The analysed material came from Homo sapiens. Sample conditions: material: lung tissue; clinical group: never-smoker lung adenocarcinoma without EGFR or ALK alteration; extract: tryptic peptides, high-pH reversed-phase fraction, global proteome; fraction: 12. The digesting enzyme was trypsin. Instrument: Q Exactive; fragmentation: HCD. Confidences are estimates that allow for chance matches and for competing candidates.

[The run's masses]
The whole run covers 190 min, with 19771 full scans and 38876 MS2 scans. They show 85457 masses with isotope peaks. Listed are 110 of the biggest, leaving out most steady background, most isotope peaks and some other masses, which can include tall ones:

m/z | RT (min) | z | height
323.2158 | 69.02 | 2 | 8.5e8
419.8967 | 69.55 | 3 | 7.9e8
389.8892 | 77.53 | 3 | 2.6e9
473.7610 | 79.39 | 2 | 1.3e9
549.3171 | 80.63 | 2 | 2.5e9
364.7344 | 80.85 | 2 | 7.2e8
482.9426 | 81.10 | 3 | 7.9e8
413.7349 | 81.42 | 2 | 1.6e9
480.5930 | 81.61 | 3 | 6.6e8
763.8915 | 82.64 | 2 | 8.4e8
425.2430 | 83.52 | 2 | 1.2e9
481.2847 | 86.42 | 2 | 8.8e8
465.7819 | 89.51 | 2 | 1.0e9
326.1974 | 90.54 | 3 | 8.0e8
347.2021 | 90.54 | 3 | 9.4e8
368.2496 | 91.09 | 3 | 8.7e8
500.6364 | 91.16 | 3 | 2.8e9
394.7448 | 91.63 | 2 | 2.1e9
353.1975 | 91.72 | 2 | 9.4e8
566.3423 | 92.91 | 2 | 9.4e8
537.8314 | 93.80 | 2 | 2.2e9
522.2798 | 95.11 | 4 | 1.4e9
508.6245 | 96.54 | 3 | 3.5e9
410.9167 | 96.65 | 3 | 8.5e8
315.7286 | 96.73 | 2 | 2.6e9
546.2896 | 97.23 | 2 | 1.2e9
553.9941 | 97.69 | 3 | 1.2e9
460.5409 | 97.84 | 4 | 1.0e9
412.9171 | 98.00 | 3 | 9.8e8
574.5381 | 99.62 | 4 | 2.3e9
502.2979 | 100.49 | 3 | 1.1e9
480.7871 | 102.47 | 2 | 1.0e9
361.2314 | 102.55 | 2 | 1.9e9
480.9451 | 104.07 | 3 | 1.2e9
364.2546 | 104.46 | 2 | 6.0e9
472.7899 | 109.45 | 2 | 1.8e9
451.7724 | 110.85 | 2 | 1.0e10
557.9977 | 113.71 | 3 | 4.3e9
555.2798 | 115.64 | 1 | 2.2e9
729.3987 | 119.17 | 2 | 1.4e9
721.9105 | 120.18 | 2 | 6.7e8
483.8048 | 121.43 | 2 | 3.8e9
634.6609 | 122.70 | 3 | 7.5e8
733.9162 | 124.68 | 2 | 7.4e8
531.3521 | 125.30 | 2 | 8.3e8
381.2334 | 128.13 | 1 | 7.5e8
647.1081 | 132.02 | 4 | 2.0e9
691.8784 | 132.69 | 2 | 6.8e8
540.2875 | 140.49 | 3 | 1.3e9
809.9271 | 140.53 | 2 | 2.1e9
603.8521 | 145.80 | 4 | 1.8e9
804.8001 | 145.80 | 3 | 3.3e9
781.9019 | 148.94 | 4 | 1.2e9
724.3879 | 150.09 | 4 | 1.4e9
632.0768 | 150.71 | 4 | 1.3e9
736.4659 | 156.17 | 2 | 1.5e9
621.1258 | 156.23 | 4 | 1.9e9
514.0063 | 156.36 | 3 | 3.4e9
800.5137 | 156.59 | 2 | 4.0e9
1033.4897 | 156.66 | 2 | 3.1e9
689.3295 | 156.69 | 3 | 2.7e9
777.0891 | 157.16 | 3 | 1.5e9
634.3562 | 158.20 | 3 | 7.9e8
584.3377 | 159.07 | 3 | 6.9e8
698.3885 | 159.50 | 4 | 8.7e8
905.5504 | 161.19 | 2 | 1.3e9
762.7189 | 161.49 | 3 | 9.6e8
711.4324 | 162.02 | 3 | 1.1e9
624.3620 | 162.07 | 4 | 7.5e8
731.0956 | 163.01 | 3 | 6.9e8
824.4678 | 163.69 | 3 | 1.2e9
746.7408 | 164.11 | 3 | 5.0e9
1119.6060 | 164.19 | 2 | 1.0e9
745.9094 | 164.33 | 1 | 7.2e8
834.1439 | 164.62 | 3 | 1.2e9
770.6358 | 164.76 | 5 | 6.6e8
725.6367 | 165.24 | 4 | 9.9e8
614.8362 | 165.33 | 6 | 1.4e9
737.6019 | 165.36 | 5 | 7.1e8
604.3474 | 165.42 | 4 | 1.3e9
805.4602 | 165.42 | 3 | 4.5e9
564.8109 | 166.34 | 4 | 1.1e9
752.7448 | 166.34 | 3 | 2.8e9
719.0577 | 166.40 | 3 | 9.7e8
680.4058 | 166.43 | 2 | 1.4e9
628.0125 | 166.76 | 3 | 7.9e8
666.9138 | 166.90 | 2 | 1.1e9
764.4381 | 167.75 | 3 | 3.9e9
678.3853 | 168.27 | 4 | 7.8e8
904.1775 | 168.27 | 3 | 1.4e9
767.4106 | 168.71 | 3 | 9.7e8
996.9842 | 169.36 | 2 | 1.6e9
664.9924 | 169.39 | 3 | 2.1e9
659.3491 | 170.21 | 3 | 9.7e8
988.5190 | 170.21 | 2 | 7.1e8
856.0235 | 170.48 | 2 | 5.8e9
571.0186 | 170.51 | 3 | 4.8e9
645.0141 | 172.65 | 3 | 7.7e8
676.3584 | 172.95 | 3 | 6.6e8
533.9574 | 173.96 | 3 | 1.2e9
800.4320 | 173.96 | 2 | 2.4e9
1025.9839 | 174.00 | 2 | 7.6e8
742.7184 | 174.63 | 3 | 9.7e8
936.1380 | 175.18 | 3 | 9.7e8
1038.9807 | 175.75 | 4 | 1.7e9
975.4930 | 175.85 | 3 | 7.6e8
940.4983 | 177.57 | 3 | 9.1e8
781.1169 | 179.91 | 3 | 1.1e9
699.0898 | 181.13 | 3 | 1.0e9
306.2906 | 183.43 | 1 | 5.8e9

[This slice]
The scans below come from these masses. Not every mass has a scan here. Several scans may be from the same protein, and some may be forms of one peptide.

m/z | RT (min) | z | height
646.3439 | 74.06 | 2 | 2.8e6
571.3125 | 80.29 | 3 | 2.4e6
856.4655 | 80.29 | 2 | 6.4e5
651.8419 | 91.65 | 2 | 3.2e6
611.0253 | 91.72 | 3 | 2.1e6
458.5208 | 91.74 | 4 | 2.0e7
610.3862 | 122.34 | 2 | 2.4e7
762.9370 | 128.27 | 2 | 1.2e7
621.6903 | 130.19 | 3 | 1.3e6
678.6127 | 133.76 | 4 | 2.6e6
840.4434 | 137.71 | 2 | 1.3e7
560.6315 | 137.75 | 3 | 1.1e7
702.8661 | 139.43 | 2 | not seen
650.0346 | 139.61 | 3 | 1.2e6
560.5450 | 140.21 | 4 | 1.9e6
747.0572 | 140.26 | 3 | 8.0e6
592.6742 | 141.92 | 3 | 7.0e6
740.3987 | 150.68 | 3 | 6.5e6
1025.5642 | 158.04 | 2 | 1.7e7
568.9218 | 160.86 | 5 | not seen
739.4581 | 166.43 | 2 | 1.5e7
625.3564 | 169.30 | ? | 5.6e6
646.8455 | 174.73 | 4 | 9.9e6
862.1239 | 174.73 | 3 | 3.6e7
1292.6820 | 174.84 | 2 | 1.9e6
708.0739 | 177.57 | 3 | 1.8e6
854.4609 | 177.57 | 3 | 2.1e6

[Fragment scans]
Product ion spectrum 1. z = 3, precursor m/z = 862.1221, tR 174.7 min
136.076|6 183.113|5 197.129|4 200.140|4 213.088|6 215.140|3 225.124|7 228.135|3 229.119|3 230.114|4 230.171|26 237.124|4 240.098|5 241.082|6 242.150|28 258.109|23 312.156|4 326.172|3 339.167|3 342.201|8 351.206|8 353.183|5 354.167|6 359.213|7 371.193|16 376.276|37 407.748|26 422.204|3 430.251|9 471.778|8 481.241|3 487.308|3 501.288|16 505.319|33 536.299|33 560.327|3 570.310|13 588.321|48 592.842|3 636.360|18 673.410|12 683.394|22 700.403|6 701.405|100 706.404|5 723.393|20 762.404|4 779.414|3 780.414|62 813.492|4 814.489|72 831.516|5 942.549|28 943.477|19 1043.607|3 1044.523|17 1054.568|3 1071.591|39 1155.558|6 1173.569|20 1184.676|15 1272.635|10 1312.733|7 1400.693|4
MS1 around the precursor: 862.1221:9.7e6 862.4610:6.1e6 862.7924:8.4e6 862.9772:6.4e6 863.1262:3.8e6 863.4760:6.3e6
What each peak is: {"376.28": "y(1) +K[TMT6plex]", "505.32": "y(2) +E", "636.36": "y(3) +M", "723.39": "y(4) +S", "780.41": "y(5) +G", "943.48": "y(6) +Y", "1044.52": "y(7) +T", "1173.57": "y(8) +E", "1272.64": "y(9) +V", "1400.69": "y(10) +Q", "359.21": "b(1) +[TMT6plex]-E", "430.25": "b(2) +A", "501.29": "b(3) +A", "588.32": "b(4) +S", "701.41": "b(5) +I", "814.49": "b(6) +L", "942.55": "b(7) +Q", "1071.59": "b(8) +E", "1184.68": "b(9) +L", "1312.73": "b(10) +Q", "487.31": "y(2)-H2O", "762.40": "y(5)-H2O", "1155.56": "y(8)-H2O", "570.31": "b(4)-H2O", "683.39": "b(5)-H2O", "1054.57": "b(8)-NH3", "560.33": "a(4)", "673.41": "a(5)", "200.14": "internal QV-CO", "228.14": "internal QV", "229.12": "internal VE", "230.11": "internal AAS", "240.10": "internal QE-H2O", "242.15": "internal LQ", "258.11": "internal QE", "353.18": "internal LQE-H2O", "371.19": "internal LQE", "136.08": "Imm-Y", "230.17": "cleaved tag"}
Proposed peptide: [TMT6plex]-EAASILQELQVETYGSMEK[TMT6plex]
ID confidence: confident, 99%
Lower-ranked matches: none
From: 26S proteasome non-ATPase regulatory subunit 12 (PSMD12, O00232)

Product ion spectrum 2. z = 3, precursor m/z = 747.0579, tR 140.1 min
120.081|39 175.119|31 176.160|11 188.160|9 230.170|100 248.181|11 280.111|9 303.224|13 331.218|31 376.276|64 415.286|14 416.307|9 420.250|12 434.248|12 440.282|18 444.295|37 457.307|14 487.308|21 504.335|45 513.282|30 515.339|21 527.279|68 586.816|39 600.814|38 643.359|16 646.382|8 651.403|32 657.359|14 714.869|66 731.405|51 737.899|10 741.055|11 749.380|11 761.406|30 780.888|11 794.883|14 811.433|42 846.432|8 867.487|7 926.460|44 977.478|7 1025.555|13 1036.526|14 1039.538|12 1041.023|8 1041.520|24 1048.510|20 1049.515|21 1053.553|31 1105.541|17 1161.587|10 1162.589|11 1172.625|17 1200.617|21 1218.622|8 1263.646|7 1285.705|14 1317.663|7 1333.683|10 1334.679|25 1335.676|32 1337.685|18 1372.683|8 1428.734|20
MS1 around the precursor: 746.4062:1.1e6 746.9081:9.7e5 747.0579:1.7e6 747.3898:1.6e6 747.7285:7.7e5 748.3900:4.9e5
What each peak is: {"376.28": "y(1) +K[TMT6plex]", "504.34": "y(2) +Q", "811.43": "y(4) +C[Carbamidomethyl]F", "926.46": "y(5) +D", "1039.54": "y(6) +I", "1372.68": "y(9) +GEF", "457.31": "b(2) +[TMT6plex]-AR", "867.49": "b(6)", "434.25": "b(6) 2+", "1053.55": "b(8) +GE", "527.28": "b(8) 2+", "1200.62": "b(9) +F", "600.81": "b(9) 2+", "657.36": "b(10) 2+ +I", "1428.73": "b(11) +D", "714.87": "b(11) 2+", "794.88": "b(12) 2+ +C[Carbamidomethyl]", "487.31": "y(2)-NH3", "440.28": "b(2)-NH3", "1036.53": "b(8)-NH3", "1025.56": "a(8)", "1172.63": "a(9)", "741.06": "parent-H2O 3+", "120.08": "Imm-F", "230.17": "cleaved tag"}
Proposed peptide: [TMT6plex]-ARPPSEGEFIDC[Carbamidomethyl]FQK[TMT6plex]
ID confidence: confident, 99%
Lower-ranked matches: none
From: Epidermal growth factor receptor kinase substrate 8-like protein 2 (EPS8L2, Q9H6S3)

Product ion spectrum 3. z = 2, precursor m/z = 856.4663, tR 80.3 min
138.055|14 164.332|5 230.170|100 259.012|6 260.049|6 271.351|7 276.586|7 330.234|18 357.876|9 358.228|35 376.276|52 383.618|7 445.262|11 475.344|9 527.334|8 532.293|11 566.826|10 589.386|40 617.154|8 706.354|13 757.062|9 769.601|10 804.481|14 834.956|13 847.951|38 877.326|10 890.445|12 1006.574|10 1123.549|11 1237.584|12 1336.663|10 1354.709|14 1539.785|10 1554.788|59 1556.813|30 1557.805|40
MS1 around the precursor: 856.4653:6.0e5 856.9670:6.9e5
What each peak is: {"376.28": "y(1) +K[TMT6plex]", "475.34": "y(2) +V", "589.39": "y(4) +GG", "804.48": "y(6) +SQ", "1006.57": "y(8) +TT", "1354.71": "y(12)", "358.23": "b(1) +[TMT6plex]-Q", "445.26": "b(2) +S", "532.29": "b(3) +S", "706.35": "b(5) +SS", "1123.55": "b(9)", "1237.58": "b(11) +GG", "1336.66": "b(12) +V", "890.45": "b(7)-H2O", "330.23": "a(1)", "847.95": "parent-NH3 2+", "230.17": "cleaved tag"}
Proposed peptide: [TMT6plex]-QSSSSTTSQGGVK[TMT6plex]
ID confidence: confident, 99%
Lower-ranked matches: none
From: Negative elongation factor E (NELFE, P18615)

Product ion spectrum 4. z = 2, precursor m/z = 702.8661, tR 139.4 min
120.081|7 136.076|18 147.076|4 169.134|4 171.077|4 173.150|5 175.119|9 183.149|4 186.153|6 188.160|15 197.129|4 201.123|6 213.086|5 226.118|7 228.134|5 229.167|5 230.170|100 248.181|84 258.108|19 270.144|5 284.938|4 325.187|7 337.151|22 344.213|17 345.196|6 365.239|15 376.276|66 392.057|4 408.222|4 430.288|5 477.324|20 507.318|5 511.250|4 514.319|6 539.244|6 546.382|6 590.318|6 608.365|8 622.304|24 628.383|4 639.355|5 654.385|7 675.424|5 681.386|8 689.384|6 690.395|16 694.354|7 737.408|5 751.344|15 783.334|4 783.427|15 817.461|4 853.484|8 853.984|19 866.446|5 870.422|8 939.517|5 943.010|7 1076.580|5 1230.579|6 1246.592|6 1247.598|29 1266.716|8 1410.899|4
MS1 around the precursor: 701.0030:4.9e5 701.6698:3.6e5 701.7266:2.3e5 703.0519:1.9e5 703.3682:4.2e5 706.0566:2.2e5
What each peak is: {"376.28": "y(1) +K[TMT6plex]", "507.32": "y(2) +M", "654.39": "y(3) +F", "783.43": "y(4) +E", "344.21": "b(1) +[TMT6plex]-N", "622.30": "b(3) +YD", "751.34": "b(4) +E", "694.35": "parent-NH3 2+", "120.08": "Imm-F", "136.08": "Imm-Y", "230.17": "cleaved tag"}
Proposed peptide: [TMT6plex]-NYDEFMK[TMT6plex]
ID confidence: fairly confident, 95%
Lower-ranked matches: none
From: Gastrotropin (FABP6, P51161)

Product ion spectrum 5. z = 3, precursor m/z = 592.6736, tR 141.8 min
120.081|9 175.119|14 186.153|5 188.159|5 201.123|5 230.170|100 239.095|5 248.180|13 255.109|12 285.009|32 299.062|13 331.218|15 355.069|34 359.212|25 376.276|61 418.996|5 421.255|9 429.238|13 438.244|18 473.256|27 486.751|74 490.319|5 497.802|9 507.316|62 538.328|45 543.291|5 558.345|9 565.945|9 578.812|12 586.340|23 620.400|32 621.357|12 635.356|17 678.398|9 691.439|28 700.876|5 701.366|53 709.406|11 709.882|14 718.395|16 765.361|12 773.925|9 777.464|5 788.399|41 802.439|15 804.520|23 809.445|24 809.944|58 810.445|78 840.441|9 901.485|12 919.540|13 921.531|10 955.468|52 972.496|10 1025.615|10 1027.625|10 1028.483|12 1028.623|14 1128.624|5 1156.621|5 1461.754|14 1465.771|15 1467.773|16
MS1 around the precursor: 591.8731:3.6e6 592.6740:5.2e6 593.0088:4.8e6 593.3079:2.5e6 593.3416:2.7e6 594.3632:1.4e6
What each peak is: {"376.28": "y(1) +K[TMT6plex]", "507.32": "y(2) +M", "620.40": "y(3) +L", "691.44": "y(4) +A", "804.52": "y(5) +I", "919.54": "y(6) +D", "538.33": "y(7) 2+ +R", "709.41": "y(10) 2+ +NLD", "359.21": "b(1) +[TMT6plex]-E", "473.26": "b(2) +N", "586.34": "b(3) +L", "701.37": "b(4) +D", "429.24": "b(5) 2+ +R", "972.50": "b(6) +D", "486.75": "b(6) 2+", "543.29": "b(7) 2+ +I", "1156.62": "b(8) +A", "578.81": "b(8) 2+", "635.36": "b(9) 2+ +L", "700.88": "b(10) 2+ +M", "840.44": "b(5)-NH3", "955.47": "b(6)-NH3", "331.22": "a(1)", "558.35": "a(3)", "1128.62": "a(8)", "230.17": "cleaved tag"}
Proposed peptide: [TMT6plex]-ENLDRDIALMK[TMT6plex]
ID confidence: confident, 99%
Lower-ranked matches: none
From: Prothrombin (F2, P00734)

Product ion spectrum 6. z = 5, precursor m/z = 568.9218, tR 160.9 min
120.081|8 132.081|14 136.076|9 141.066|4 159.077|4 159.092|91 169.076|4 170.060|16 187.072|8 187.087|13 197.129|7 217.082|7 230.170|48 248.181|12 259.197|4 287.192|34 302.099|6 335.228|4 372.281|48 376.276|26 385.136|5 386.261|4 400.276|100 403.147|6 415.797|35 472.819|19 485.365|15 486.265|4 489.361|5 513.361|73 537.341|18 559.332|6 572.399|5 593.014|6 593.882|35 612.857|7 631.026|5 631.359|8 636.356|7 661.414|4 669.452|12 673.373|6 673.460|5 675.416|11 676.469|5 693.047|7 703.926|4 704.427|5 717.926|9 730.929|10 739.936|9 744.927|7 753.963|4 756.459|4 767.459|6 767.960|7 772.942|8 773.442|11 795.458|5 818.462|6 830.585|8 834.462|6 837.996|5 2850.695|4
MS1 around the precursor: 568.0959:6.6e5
What each peak is: {"376.28": "y(1) +K[TMT6plex]", "830.59": "y(3) +PK[TMT6plex]", "415.80": "y(3) 2+", "472.82": "y(4) 2+ +N", "537.34": "y(5) 2+ +E", "593.88": "y(6) 2+ +L", "675.42": "y(7) 2+ +Y", "739.94": "y(8) 2+ +E", "287.19": "b(1) +[TMT6plex]-G", "400.28": "b(2) +I", "513.36": "b(3) +I", "756.46": "b(5) +WG", "730.93": "y(8)-H2O 2+", "259.20": "a(1)", "372.28": "a(2)", "485.37": "a(3)", "159.08": "internal GE-CO", "187.07": "internal GE", "217.08": "internal DT", "302.10": "internal GED", "403.15": "internal GEDT", "136.08": "Imm-Y", "159.09": "Imm-W", "230.17": "cleaved tag"}
Proposed peptide: [TMT6plex]-GIIWGEDTLM[Oxidation]EYLENPK[TMT6plex]K[TMT6plex] via the M+1 peak
ID confidence: fairly confident, 90%
Lower-ranked matches: none
From: Cytochrome c (CYCS, P99999)

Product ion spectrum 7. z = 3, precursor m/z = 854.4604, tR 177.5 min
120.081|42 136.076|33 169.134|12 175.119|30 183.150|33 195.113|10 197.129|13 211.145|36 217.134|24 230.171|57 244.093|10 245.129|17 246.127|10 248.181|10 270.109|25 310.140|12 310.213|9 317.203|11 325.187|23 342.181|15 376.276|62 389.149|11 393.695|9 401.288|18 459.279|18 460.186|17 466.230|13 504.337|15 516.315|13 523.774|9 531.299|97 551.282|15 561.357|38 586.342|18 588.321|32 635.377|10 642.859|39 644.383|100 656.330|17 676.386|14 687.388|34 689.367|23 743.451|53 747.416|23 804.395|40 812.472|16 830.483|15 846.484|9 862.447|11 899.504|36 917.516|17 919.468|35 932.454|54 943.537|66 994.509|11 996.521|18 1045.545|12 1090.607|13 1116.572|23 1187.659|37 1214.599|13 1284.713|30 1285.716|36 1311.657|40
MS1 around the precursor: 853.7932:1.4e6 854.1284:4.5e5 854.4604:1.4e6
What each peak is: {"175.12": "y(1) +R", "747.42": "y(6)", "846.48": "y(7) +V", "943.54": "y(8) +P", "1090.61": "y(9) +F", "1187.66": "y(10) +P", "1284.71": "y(11) +P", "642.86": "y(11) 2+", "317.20": "b(1) +[TMT6plex]-S", "531.30": "b(3) +VD", "644.38": "b(4) +L", "743.45": "b(5) +V", "830.48": "b(6) +S", "917.52": "b(7) +S", "812.47": "b(6)-H2O", "899.50": "b(7)-H2O", "342.18": "internal PPF", "120.08": "Imm-F", "230.17": "cleaved tag", "1285.72": "y(11) M+1"}
Proposed peptide: [TMT6plex]-SVDLVSSVDGSPPFPVSLSWVR via the M+2 peak
ID confidence: confident, 99%
Lower-ranked matches: none
From: DmX-like protein 1 (DMXL1, Q9Y485)

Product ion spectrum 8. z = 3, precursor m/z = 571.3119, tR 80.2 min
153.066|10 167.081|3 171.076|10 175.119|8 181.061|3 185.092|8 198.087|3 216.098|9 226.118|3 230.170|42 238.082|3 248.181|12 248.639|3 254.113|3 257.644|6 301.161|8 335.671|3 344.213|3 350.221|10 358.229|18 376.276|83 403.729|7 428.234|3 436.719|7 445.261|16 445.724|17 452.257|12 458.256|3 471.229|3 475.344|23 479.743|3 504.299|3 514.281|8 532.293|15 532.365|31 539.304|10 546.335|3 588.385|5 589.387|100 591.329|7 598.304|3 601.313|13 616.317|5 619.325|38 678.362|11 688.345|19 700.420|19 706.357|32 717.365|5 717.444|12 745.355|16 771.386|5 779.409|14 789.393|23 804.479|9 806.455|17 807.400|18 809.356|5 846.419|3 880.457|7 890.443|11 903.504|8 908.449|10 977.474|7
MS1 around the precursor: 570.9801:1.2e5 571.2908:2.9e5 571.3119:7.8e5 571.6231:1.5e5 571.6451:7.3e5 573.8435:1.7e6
Same neutral mass as scan 3, at another charge and at about the same time. Recurring here: scan 3's b(1), b(2), b(3), b(5), y(1), y(2), y(4) and y(6).
What each peak is: {"376.28": "y(1) +K[TMT6plex]", "475.34": "y(2) +V", "532.37": "y(3) +G", "589.39": "y(4) +G", "717.44": "y(5) +Q", "804.48": "y(6) +S", "358.23": "b(1) +[TMT6plex]-Q", "445.26": "b(2) +S", "532.29": "b(3) +S", "619.33": "b(4) +S", "706.36": "b(5) +S", "807.40": "b(6) +T", "908.45": "b(7) +T", "700.42": "y(5)-NH3", "428.23": "b(2)-NH3", "514.28": "b(3)-H2O", "601.31": "b(4)-H2O", "688.35": "b(5)-H2O", "789.39": "b(6)-H2O", "890.44": "b(7)-H2O", "977.47": "b(8)-H2O", "504.30": "a(3)", "591.33": "a(4)", "678.36": "a(5)", "779.41": "a(6)", "880.46": "a(7)", "198.09": "internal SQ-H2O", "216.10": "internal SQ", "230.17": "cleaved tag"}
Proposed peptide: [TMT6plex]-QSSSSTTSQGGVK[TMT6plex]
ID confidence: confident, 99%
Lower-ranked matches: none
From: Negative elongation factor E (NELFE, P18615)

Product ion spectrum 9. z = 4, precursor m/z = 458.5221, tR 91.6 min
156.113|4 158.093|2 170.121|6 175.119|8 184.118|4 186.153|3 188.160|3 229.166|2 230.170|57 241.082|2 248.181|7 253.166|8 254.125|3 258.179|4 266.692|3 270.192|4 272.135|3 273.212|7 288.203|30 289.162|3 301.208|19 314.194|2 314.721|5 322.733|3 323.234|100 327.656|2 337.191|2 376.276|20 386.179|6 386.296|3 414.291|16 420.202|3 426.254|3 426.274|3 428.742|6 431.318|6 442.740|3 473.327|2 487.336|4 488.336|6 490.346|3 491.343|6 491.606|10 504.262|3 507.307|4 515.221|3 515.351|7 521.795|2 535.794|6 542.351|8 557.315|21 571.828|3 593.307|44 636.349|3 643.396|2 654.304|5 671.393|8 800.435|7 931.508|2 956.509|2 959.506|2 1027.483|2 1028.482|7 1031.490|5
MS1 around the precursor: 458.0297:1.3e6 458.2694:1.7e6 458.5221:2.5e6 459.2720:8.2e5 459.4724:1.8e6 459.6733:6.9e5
What each peak is: {"376.28": "y(1) +K[TMT6plex]", "266.69": "y(2) 2+ +R", "323.23": "y(3) 2+ +L", "301.21": "b(1) +[TMT6plex]-A", "414.29": "b(2) +L", "542.35": "b(3) +Q", "671.39": "b(4) +E", "800.44": "b(5) +E", "535.79": "b(7) 2+ +NR", "593.31": "b(8) 2+ +D", "515.35": "y(2)-NH3", "258.18": "y(2)-NH3 2+", "314.72": "y(3)-NH3 2+", "507.31": "y(6)-NH3 2+", "571.83": "y(7)-NH3 2+", "636.35": "y(8)-NH3 2+", "273.21": "a(1)", "386.30": "a(2)", "643.40": "a(4)", "270.19": "internal LR", "272.14": "internal RD", "386.18": "internal NRD", "515.22": "internal ENRD", "230.17": "cleaved tag"}
Proposed peptide: [TMT6plex]-ALQEENRDLRK[TMT6plex] via the M+1 peak
ID confidence: confident, 99%
Lower-ranked matches: none
From: Coiled-coil domain-containing protein 6 (CCDC6, Q16204)

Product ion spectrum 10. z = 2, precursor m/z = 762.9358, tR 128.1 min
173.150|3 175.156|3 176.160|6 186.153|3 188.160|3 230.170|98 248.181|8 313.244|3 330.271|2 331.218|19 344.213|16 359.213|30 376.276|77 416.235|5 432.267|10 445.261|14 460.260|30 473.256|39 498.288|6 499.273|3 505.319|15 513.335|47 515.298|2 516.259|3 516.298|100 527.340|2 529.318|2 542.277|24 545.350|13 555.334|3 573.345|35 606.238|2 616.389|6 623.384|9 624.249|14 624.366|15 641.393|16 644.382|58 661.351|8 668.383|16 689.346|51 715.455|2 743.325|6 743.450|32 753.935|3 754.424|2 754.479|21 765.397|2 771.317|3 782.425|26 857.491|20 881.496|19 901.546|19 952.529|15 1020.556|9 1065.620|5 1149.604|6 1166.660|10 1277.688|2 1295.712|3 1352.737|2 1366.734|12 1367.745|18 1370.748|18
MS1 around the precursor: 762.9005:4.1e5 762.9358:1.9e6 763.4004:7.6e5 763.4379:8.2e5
What each peak is: {"376.28": "y(1) +K[TMT6plex]", "505.32": "y(2) +E", "668.38": "y(3) +Y", "782.43": "y(4) +N", "881.50": "y(5) +V", "952.53": "y(6) +A", "1065.62": "y(7) +L", "1166.66": "y(8) +T", "359.21": "b(1) +[TMT6plex]-E", "460.26": "b(2) +T", "573.35": "b(3) +L", "644.38": "b(4) +A", "743.45": "b(5) +V", "857.49": "b(6) +N", "1020.56": "b(7) +Y", "1149.60": "b(8) +E", "765.40": "y(4)-NH3", "555.33": "b(3)-H2O", "331.22": "a(1)", "432.27": "a(2)", "545.35": "a(3)", "616.39": "a(4)", "715.46": "a(5)", "753.94": "parent-H2O 2+", "754.42": "parent-NH3 2+", "230.17": "cleaved tag"}
Proposed peptide: [TMT6plex]-ETLAVNYEK[TMT6plex]
ID confidence: confident, 99%
Lower-ranked matches: none
From: Coiled-coil domain-containing protein 6 (CCDC6, Q16204)

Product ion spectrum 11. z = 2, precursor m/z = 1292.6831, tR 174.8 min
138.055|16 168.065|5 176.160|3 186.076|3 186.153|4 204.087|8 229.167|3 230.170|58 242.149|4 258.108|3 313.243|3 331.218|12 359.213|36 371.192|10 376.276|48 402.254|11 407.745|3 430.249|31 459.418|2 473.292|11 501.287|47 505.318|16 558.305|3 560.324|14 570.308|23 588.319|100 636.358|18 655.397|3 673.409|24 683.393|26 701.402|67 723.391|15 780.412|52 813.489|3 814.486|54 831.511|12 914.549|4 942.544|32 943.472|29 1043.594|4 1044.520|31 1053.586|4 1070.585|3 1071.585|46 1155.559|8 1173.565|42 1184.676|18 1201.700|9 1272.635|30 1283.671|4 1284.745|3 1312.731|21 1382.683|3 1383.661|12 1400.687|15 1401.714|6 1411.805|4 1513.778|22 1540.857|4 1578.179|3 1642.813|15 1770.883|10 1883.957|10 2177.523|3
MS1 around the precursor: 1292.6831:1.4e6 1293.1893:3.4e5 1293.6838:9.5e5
The same neutral mass as scan 1, in a different charge state and at about the same time. The peaks in common include that scan's y(3), y(4), y(5), y(6), y(7), y(8), y(9) and y(10).
What each peak is: {"376.28": "y(1) +K[TMT6plex]", "505.32": "y(2) +E", "636.36": "y(3) +M", "723.39": "y(4) +S", "780.41": "y(5) +G", "943.47": "y(6) +Y", "1044.52": "y(7) +T", "1173.57": "y(8) +E", "1272.64": "y(9) +V", "1400.69": "y(10) +Q", "1513.78": "y(11) +L", "1642.81": "y(12) +E", "1770.88": "y(13) +Q", "1883.96": "y(14) +L", "359.21": "b(1) +[TMT6plex]-E", "430.25": "b(2) +A", "501.29": "b(3) +A", "588.32": "b(4) +S", "701.40": "b(5) +I", "814.49": "b(6) +L", "942.54": "b(7) +Q", "1071.59": "b(8) +E", "1184.68": "b(9) +L", "1312.73": "b(10) +Q", "1411.81": "b(11) +V", "1155.56": "y(8)-H2O", "1382.68": "y(10)-H2O", "1383.66": "y(10)-NH3", "570.31": "b(4)-H2O", "683.39": "b(5)-H2O", "1053.59": "b(8)-H2O", "331.22": "a(1)", "402.25": "a(2)", "473.29": "a(3)", "560.32": "a(4)", "673.41": "a(5)", "914.55": "a(7)", "1043.59": "a(8)", "1283.67": "parent-H2O 2+", "242.15": "internal LQ", "258.11": "internal QE", "371.19": "internal LQE", "230.17": "cleaved tag"}
Proposed peptide: [TMT6plex]-EAASILQELQVETYGSMEK[TMT6plex]
ID confidence: confident, 99%
Lower-ranked matches: none
From: 26S proteasome non-ATPase regulatory subunit 12 (PSMD12, O00232)

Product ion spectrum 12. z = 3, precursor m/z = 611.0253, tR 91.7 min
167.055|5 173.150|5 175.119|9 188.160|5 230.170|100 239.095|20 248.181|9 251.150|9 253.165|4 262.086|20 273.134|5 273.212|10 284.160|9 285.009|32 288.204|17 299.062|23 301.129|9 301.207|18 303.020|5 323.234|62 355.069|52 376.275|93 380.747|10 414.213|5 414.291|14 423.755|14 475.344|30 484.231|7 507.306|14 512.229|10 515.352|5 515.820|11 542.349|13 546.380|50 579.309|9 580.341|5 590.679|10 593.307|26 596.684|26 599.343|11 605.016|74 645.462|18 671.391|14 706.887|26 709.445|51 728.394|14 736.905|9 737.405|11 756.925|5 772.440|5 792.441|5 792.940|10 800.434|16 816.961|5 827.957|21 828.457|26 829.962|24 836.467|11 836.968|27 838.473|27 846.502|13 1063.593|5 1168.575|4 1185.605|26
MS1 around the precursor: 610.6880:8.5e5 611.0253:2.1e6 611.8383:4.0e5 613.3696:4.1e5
What each peak is: {"376.28": "y(1) +K[TMT6plex]", "645.46": "y(3) +LR", "323.23": "y(3) 2+", "380.75": "y(4) 2+ +D", "515.82": "y(6) 2+ +NR", "580.34": "y(7) 2+ +E", "301.21": "b(1) +[TMT6plex]-A", "414.29": "b(2) +L", "542.35": "b(3) +Q", "671.39": "b(4) +E", "800.43": "b(5) +E", "1185.61": "b(8) +NRD", "593.31": "b(8) 2+", "515.35": "y(2)-NH3", "507.31": "y(6)-NH3 2+", "756.93": "y(10)-NH3 2+", "1168.58": "b(8)-NH3", "273.21": "a(1)", "772.44": "a(5)", "605.02": "parent-NH3 3+", "230.17": "cleaved tag"}
Proposed peptide: [TMT6plex]-ALQEENRDLRK[TMT6plex] via the M+1 peak
ID confidence: confident, 99%
Lower-ranked matches: none
From: Coiled-coil domain-containing protein 6 (CCDC6, Q16204)

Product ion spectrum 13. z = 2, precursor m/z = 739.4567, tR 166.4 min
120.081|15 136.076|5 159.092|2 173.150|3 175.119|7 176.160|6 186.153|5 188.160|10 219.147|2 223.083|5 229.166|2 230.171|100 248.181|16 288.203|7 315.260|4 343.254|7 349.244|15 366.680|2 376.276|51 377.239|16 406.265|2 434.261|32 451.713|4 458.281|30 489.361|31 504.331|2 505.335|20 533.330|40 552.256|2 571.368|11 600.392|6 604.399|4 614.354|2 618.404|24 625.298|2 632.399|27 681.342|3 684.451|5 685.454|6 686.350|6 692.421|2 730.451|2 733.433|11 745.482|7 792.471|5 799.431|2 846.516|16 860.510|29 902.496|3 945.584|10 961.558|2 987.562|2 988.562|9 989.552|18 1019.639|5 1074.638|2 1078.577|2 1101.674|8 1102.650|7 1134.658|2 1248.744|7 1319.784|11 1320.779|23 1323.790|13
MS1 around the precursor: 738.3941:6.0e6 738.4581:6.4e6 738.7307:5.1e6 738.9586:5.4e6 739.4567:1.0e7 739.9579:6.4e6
What each peak is: {"376.28": "y(1) +K[TMT6plex]", "489.36": "y(2) +I", "618.40": "y(3) +E", "733.43": "y(4) +D", "846.52": "y(5) +L", "945.58": "y(6) +V", "1101.67": "y(8) +GV", "377.24": "b(1) +[TMT6plex]-F", "434.26": "b(2) +G", "533.33": "b(3) +V", "632.40": "b(4) +V", "745.48": "b(5) +L", "860.51": "b(6) +D", "989.55": "b(7) +E", "600.39": "y(3)-H2O", "349.24": "a(1)", "406.27": "a(2)", "505.34": "a(3)", "604.40": "a(4)", "961.56": "a(7)", "730.45": "parent-H2O 2+", "120.08": "Imm-F", "230.17": "cleaved tag"}
Proposed peptide: [TMT6plex]-FGVVLDEIK[TMT6plex]
ID confidence: confident, 99%
Lower-ranked matches: none
From: Coatomer subunit epsilon (COPE, O14579)

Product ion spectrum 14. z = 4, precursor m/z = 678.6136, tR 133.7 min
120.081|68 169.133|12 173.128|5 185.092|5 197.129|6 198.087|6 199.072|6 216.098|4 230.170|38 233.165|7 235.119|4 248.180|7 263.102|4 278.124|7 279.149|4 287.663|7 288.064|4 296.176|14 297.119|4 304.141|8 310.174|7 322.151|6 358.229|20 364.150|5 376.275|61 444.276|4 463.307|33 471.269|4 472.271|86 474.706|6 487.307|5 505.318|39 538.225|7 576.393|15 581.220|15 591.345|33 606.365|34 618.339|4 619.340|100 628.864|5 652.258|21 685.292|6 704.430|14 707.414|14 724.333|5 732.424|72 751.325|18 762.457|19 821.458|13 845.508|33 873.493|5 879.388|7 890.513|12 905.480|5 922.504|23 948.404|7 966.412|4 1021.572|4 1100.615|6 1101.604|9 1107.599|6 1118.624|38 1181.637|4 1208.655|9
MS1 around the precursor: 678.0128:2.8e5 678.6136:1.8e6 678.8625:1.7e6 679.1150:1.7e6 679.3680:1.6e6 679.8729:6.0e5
What each peak is: {"376.28": "y(1) +K[TMT6plex]", "505.32": "y(2) +E", "606.37": "y(3) +T", "707.41": "y(4) +T", "821.46": "y(5) +N", "922.50": "y(6) +T", "1021.57": "y(7) +V", "1118.62": "y(8) +P", "358.23": "b(1) +[TMT6plex]-Q", "472.27": "b(2) +N", "619.34": "b(3) +F", "732.42": "b(4) +L", "845.51": "b(5) +L", "1107.60": "b(7) +FD", "487.31": "y(2)-H2O", "905.48": "y(6)-NH3", "1100.62": "y(8)-H2O", "1101.60": "y(8)-NH3", "444.28": "a(2)", "591.35": "a(3)", "704.43": "a(4)", "169.13": "internal PV-CO", "197.13": "internal PV", "198.09": "internal TN-H2O", "216.10": "internal TN", "235.12": "internal HP", "263.10": "internal FD", "120.08": "Imm-F", "230.17": "cleaved tag"}
Proposed peptide: [TMT6plex]-QNFLLFDM[Oxidation]TTHPVTNTTEK[TMT6plex]
ID confidence: fairly confident, 90%
Lower-ranked matches: none
From: Golgi phosphoprotein 3-like (GOLPH3L, Q9H4A5)

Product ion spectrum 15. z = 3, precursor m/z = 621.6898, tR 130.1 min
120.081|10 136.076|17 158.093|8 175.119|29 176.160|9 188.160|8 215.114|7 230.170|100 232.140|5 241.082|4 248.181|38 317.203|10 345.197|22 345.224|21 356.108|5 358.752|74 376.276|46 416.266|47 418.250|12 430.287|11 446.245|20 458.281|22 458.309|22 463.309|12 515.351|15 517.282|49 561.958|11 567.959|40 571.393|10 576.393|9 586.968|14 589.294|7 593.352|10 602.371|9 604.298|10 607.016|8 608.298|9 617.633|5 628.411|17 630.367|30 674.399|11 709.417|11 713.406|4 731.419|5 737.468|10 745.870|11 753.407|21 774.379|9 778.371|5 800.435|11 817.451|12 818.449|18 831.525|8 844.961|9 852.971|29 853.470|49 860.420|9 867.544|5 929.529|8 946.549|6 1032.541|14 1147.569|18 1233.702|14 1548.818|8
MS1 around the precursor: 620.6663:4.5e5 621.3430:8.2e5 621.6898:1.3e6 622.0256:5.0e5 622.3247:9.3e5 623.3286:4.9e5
What each peak is: {"376.28": "y(1) +K[TMT6plex]", "358.75": "y(4) 2+ +AIR", "831.53": "y(5) +D", "416.27": "y(5) 2+", "946.55": "y(6) +D", "1233.70": "y(9) +TSV", "709.42": "y(11) 2+ +AI", "317.20": "b(1) +[TMT6plex]-S", "446.25": "b(2) +E", "517.28": "b(3) +A", "630.37": "b(4) +I", "731.42": "b(5) +T", "818.45": "b(6) +S", "1032.54": "b(8) +VD", "1147.57": "b(9) +D", "515.35": "y(2)-NH3", "929.53": "y(6)-NH3", "713.41": "b(5)-H2O", "800.44": "b(6)-H2O", "418.25": "a(2)", "602.37": "a(4)", "230.17": "cleaved tag"}
Proposed peptide: [TMT6plex]-SEAITSVDDAIRK[TMT6plex]
ID confidence: confident, 99%
Lower-ranked matches: none
From: Epidermal growth factor receptor kinase substrate 8-like protein 2 (EPS8L2, Q9H6S3)

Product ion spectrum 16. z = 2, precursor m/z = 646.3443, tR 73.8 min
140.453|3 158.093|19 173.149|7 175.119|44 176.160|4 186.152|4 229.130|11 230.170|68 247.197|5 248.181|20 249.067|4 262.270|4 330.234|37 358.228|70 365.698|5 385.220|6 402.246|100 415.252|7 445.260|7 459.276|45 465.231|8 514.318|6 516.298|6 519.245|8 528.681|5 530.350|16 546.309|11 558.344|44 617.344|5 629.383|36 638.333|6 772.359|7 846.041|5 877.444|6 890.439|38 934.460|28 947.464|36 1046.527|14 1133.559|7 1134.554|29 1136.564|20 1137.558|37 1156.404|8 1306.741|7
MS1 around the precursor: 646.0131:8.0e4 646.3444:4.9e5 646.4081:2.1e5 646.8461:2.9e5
What each peak is: {"175.12": "y(1) +R", "402.25": "y(4) +GVA", "934.46": "y(10)", "358.23": "b(1) +[TMT6plex]-Q", "445.26": "b(2) +S", "546.31": "b(3) +T", "617.34": "b(4) +A", "890.44": "b(7) +TGD", "947.46": "b(8) +G", "1046.53": "b(9) +V", "158.09": "y(1)-NH3", "229.13": "y(2)-NH3", "385.22": "y(4)-NH3", "330.23": "a(1)", "230.17": "cleaved tag"}
Proposed peptide: [TMT6plex]-QSTATGDGVAR
ID confidence: confident, 99%
Lower-ranked matches: none
From: DENN domain-containing protein 1B (DENND1B, Q6P3S1)

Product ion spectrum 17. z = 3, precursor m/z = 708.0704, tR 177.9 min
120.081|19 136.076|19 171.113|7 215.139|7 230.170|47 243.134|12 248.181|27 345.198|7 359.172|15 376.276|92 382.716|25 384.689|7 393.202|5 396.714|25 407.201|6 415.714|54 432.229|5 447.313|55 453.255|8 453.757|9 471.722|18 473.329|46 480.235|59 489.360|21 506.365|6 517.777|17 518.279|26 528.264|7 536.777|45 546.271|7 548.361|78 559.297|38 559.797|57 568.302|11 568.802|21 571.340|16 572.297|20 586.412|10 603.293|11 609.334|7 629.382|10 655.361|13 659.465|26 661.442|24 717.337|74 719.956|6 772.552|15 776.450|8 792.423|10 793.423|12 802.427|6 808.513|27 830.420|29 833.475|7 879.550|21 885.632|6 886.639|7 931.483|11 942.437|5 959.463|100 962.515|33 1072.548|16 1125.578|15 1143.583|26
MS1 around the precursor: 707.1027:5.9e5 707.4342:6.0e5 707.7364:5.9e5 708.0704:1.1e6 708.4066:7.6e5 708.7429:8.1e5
What each peak is: {"376.28": "y(1) +K[TMT6plex]", "447.31": "y(2) +A", "548.36": "y(3) +T", "661.44": "y(4) +L", "808.51": "y(5) +F", "879.55": "y(6) +A", "345.20": "b(1) +[TMT6plex]-D", "432.23": "b(2) +S", "546.27": "b(3) +N", "603.29": "b(4) +G", "717.34": "b(5) +N", "830.42": "b(6) +L", "959.46": "b(7) +E", "1072.55": "b(8) +L", "1143.58": "b(9) +A", "528.26": "b(3)-H2O", "942.44": "b(7)-NH3", "1125.58": "b(9)-H2O", "518.28": "a(3)", "802.43": "a(6)", "171.11": "internal AV", "215.14": "internal LT", "243.13": "internal LE", "120.08": "Imm-F", "230.17": "cleaved tag"}
Proposed peptide: [TMT6plex]-DSNGNLELAVAFLTAK[TMT6plex] via the M+1 peak
ID confidence: confident, 99%
Lower-ranked matches: none
From: Ubiquitin carboxyl-terminal hydrolase 25 (USP25, Q9UHP3)

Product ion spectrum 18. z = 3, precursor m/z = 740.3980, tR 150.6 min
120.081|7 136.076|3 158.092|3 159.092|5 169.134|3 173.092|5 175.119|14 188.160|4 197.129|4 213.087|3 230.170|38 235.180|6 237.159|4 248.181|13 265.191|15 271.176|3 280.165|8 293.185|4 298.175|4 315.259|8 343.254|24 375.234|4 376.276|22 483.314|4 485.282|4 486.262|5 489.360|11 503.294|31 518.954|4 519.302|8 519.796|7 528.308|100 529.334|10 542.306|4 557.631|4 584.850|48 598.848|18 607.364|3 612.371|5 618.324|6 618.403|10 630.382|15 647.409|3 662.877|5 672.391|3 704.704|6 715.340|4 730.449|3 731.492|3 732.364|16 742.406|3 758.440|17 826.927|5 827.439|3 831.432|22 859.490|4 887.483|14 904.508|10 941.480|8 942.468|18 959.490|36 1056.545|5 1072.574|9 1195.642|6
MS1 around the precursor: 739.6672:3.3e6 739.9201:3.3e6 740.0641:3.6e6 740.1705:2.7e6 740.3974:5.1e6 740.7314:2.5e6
What each peak is: {"175.12": "y(1) +R", "375.23": "y(3) +SL", "503.29": "y(4) +Q", "618.32": "y(5) +D", "732.36": "y(6) +N", "831.43": "y(7) +V", "959.49": "y(8) +Q", "1072.57": "y(9) +L", "343.25": "b(1) +[TMT6plex]-I", "529.33": "b(2) +W", "630.38": "b(3) +T", "758.44": "b(4) +Q", "887.48": "b(5) +E", "158.09": "y(1)-NH3", "271.18": "y(2)-NH3", "485.28": "y(4)-H2O", "486.26": "y(4)-NH3", "715.34": "y(6)-NH3", "941.48": "y(8)-H2O", "942.47": "y(8)-NH3", "612.37": "b(3)-H2O", "315.26": "a(1)", "730.45": "a(4)", "859.49": "a(5)", "159.09": "Imm-W", "230.17": "cleaved tag"}
Proposed peptide: [TMT6plex]-IWTQEM[Oxidation]LLQVNDQSLR
ID confidence: confident, 99%
Lower-ranked matches: none
From: Epidermal growth factor receptor kinase substrate 8-like protein 2 (EPS8L2, Q9H6S3)

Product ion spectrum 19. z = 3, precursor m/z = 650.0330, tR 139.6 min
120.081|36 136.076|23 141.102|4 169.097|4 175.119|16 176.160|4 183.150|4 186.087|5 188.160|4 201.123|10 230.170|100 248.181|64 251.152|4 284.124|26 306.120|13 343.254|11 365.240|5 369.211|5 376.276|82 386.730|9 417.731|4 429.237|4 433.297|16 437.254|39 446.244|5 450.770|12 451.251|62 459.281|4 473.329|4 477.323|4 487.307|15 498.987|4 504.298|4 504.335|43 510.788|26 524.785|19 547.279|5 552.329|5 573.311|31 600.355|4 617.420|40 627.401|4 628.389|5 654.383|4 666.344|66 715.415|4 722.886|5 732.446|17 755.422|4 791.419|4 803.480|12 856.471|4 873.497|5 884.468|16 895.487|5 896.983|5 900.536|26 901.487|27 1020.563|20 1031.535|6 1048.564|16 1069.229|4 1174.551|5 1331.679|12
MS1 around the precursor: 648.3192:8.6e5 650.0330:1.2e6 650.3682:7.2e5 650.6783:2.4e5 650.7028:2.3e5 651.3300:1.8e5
What each peak is: {"376.28": "y(1) +K[TMT6plex]", "504.34": "y(2) +Q", "617.42": "y(3) +L", "732.45": "y(4) +D", "803.48": "y(5) +A", "900.54": "y(6) +P", "450.77": "y(6) 2+", "251.15": "b(2) 2+ +[TMT6plex]-DR", "386.73": "b(5) 2+ +GLT", "901.49": "b(6) +E", "451.25": "b(6) 2+", "1048.56": "b(7) +F", "524.79": "b(7) 2+", "573.31": "b(8) 2+ +P", "1331.68": "b(10) +AD", "666.34": "b(10) 2+", "722.89": "b(11) 2+ +L", "487.31": "y(2)-NH3", "715.42": "y(4)-NH3", "654.38": "b(4)-NH3", "755.42": "b(5)-NH3", "884.47": "b(6)-NH3", "1031.54": "b(7)-NH3", "873.50": "a(6)", "1020.56": "a(7)", "141.10": "internal PA-CO", "169.10": "internal PA", "284.12": "internal PAD", "120.08": "Imm-F", "230.17": "cleaved tag"}
Proposed peptide: [TMT6plex]-DRGLTEFPADLQK[TMT6plex]
ID confidence: confident, 99%
Lower-ranked matches: none
From: Leucine-rich repeat-containing protein 57 (LRRC57, Q8N9N7)

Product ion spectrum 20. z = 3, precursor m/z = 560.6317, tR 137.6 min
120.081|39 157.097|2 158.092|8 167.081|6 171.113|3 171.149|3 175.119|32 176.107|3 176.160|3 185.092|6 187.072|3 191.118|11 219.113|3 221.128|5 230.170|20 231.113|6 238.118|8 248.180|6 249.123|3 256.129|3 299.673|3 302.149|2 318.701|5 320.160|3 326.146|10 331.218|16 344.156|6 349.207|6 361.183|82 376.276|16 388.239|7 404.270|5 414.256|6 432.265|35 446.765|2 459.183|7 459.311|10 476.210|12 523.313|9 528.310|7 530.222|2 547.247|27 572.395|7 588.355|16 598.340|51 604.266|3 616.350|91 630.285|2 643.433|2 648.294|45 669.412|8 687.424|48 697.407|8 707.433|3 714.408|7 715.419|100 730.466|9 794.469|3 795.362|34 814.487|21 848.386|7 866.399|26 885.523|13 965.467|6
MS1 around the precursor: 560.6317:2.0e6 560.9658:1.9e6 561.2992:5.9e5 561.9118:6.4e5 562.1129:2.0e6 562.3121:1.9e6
What each peak is: {"175.12": "y(1) +R", "361.18": "y(3) +GE", "476.21": "y(4) +D", "547.25": "y(5) +A", "648.29": "y(6) +T", "795.36": "y(7) +F", "866.40": "y(8) +A", "965.47": "y(9) +V", "331.22": "b(1) +[TMT6plex]-T", "432.27": "b(2) +T", "616.35": "b(4) +PS", "715.42": "b(5) +V", "814.49": "b(6) +V", "885.52": "b(7) +A", "158.09": "y(1)-NH3", "344.16": "y(3)-NH3", "459.18": "y(4)-NH3", "530.22": "y(5)-NH3", "630.29": "y(6)-H2O", "848.39": "y(8)-H2O", "414.26": "b(2)-H2O", "598.34": "b(4)-H2O", "697.41": "b(5)-H2O", "404.27": "a(2)", "588.36": "a(4)", "687.42": "a(5)", "157.10": "internal PS-CO", "167.08": "internal PS-H2O", "171.11": "internal VA", "185.09": "internal PS", "187.07": "internal AD", "191.12": "internal AF-CO", "219.11": "internal AF", "221.13": "internal FT-CO", "231.11": "internal FT-H2O", "249.12": "internal FT", "302.15": "internal AFT-H2O", "320.16": "internal AFT", "120.08": "Imm-F", "230.17": "cleaved tag"}
Proposed peptide: [TMT6plex]-TTPSVVAFTADGER
ID confidence: confident, 99%
Lower-ranked matches: none
From: Stress-70 protein, mitochondrial (HSPA9, P38646)

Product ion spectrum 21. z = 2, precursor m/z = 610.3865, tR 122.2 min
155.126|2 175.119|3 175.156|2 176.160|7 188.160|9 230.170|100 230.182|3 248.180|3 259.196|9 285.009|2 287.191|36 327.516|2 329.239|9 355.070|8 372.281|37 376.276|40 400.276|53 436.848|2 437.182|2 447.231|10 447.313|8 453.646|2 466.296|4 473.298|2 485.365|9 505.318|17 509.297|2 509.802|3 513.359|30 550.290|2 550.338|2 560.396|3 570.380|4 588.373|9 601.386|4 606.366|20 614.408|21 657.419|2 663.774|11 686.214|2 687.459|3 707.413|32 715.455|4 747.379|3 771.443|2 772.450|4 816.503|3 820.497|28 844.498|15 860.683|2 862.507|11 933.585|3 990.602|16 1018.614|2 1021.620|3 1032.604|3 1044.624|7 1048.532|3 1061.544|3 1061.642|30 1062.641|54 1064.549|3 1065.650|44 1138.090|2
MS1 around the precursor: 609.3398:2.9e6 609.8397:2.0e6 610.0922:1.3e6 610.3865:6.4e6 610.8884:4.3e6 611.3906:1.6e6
What each peak is: {"376.28": "y(1) +K[TMT6plex]", "505.32": "y(2) +E", "606.37": "y(3) +T", "707.41": "y(4) +T", "820.50": "y(5) +L", "933.59": "y(6) +I", "287.19": "b(1) +[TMT6plex]-G", "400.28": "b(2) +I", "513.36": "b(3) +L", "614.41": "b(4) +T", "715.46": "b(5) +T", "844.50": "b(6) +E", "259.20": "a(1)", "372.28": "a(2)", "485.37": "a(3)", "687.46": "a(5)", "816.50": "a(6)", "601.39": "parent-H2O 2+", "230.17": "cleaved tag"}
Proposed peptide: [TMT6plex]-GILTTEK[TMT6plex]
ID confidence: confident, 99%
Lower-ranked matches: none
From: Golgi phosphoprotein 3-like (GOLPH3L, Q9H4A5)

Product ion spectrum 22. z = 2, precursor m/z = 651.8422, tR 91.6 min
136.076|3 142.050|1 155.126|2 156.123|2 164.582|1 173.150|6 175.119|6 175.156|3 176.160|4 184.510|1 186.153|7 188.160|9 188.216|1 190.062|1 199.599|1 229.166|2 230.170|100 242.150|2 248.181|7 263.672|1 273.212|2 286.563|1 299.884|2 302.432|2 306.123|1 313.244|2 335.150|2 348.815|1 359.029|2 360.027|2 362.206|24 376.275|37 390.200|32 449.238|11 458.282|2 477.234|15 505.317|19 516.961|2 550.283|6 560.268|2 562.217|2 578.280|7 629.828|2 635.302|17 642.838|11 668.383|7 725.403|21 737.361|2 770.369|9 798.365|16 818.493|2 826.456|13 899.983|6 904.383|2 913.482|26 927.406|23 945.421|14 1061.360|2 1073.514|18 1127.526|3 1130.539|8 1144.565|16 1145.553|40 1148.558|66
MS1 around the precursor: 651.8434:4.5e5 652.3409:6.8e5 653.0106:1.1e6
What each peak is: {"376.28": "y(1) +K[TMT6plex]", "505.32": "y(2) +E", "668.38": "y(3) +Y", "725.40": "y(4) +G", "826.46": "y(5) +T", "913.48": "y(6) +S", "390.20": "b(1) +[TMT6plex]-C[Carbamidomethyl]", "477.23": "b(2) +S", "578.28": "b(3) +T", "635.30": "b(4) +G", "798.37": "b(5) +Y", "927.41": "b(6) +E", "560.27": "b(3)-H2O", "362.21": "a(1)", "449.24": "a(2)", "550.28": "a(3)", "770.37": "a(5)", "642.84": "parent-H2O 2+", "136.08": "Imm-Y", "230.17": "cleaved tag"}
Proposed peptide: [TMT6plex]-C[Carbamidomethyl]STGYEK[TMT6plex]
ID confidence: confident, 99%
Lower-ranked matches: none
From: Nuclear pore complex protein Nup153 (NUP153, P49790)

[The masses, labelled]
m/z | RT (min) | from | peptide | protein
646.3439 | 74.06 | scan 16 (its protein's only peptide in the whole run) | [TMT6plex]-QSTATGDGVAR | DENND1B (rests on one peptide)
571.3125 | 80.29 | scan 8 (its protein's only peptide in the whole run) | [TMT6plex]-QSSSSTTSQGGVK[TMT6plex] | NELFE (rests on one peptide)
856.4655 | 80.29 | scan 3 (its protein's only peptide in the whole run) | [TMT6plex]-QSSSSTTSQGGVK[TMT6plex] | NELFE (rests on one peptide)
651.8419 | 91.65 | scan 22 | [TMT6plex]-C[Carbamidomethyl]STGYEK[TMT6plex] | NUP153
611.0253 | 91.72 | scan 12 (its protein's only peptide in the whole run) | [TMT6plex]-ALQEENRDLRK[TMT6plex] via the M+1 peak | CCDC6 (rests on one peptide)
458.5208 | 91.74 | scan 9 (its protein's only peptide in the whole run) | [TMT6plex]-ALQEENRDLRK[TMT6plex] via the M+1 peak | CCDC6 (rests on one peptide)
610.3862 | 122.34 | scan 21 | [TMT6plex]-GILTTEK[TMT6plex] | GOLPH3L
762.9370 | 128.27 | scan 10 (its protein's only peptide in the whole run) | [TMT6plex]-ETLAVNYEK[TMT6plex] | CCDC6 (rests on one peptide)
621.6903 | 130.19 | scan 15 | [TMT6plex]-SEAITSVDDAIRK[TMT6plex] | EPS8L2
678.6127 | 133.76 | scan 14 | [TMT6plex]-QNFLLFDM[Oxidation]TTHPVTNTTEK[TMT6plex] | GOLPH3L
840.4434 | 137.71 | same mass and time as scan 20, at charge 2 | [TMT6plex]-TTPSVVAFTADGER | HSPA9
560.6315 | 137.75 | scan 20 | [TMT6plex]-TTPSVVAFTADGER | HSPA9
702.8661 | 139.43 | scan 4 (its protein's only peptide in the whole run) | [TMT6plex]-NYDEFMK[TMT6plex] | FABP6 (rests on one peptide)
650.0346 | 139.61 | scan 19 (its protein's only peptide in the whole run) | [TMT6plex]-DRGLTEFPADLQK[TMT6plex] | LRRC57 (rests on one peptide)
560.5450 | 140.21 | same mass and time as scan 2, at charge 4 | [TMT6plex]-ARPPSEGEFIDC[Carbamidomethyl]FQK[TMT6plex] | EPS8L2
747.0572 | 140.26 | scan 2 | [TMT6plex]-ARPPSEGEFIDC[Carbamidomethyl]FQK[TMT6plex] | EPS8L2
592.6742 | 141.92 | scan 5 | [TMT6plex]-ENLDRDIALMK[TMT6plex] | F2
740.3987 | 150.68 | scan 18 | [TMT6plex]-IWTQEM[Oxidation]LLQVNDQSLR | EPS8L2
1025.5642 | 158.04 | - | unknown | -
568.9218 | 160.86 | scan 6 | [TMT6plex]-GIIWGEDTLM[Oxidation]EYLENPK[TMT6plex]K[TMT6plex] via the M+1 peak | CYCS
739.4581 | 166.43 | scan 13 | [TMT6plex]-FGVVLDEIK[TMT6plex] | COPE
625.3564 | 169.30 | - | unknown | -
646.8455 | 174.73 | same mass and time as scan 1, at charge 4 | [TMT6plex]-EAASILQELQVETYGSMEK[TMT6plex] | PSMD12
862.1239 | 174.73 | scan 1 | [TMT6plex]-EAASILQELQVETYGSMEK[TMT6plex] | PSMD12
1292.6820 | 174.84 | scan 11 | [TMT6plex]-EAASILQELQVETYGSMEK[TMT6plex] | PSMD12
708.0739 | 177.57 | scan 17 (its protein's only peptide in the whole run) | [TMT6plex]-DSNGNLELAVAFLTAK[TMT6plex] via the M+1 peak | USP25 (rests on one peptide)
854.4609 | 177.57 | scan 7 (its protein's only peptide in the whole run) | [TMT6plex]-SVDLVSSVDGSPPFPVSLSWVR via the M+2 peak | DMXL1 (rests on one peptide)

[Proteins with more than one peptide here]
- Scans 2, 15 and 18: 3 peptides of Epidermal growth factor receptor kinase substrate 8-like protein 2 (EPS8L2, Q9H6S3). These scans cover residues 65-77, 87-102 and 306-320 of its 715 residues.
- Scans 9, 10 and 12: 2 peptides of Coiled-coil domain-containing protein 6 (CCDC6, Q16204). These scans cover residues 86-96 and 128-136 of its 474 residues.
- Scans 14 and 21: 2 peptides of Golgi phosphoprotein 3-like (GOLPH3L, Q9H4A5). These scans cover residues 171-196 of its 285 residues.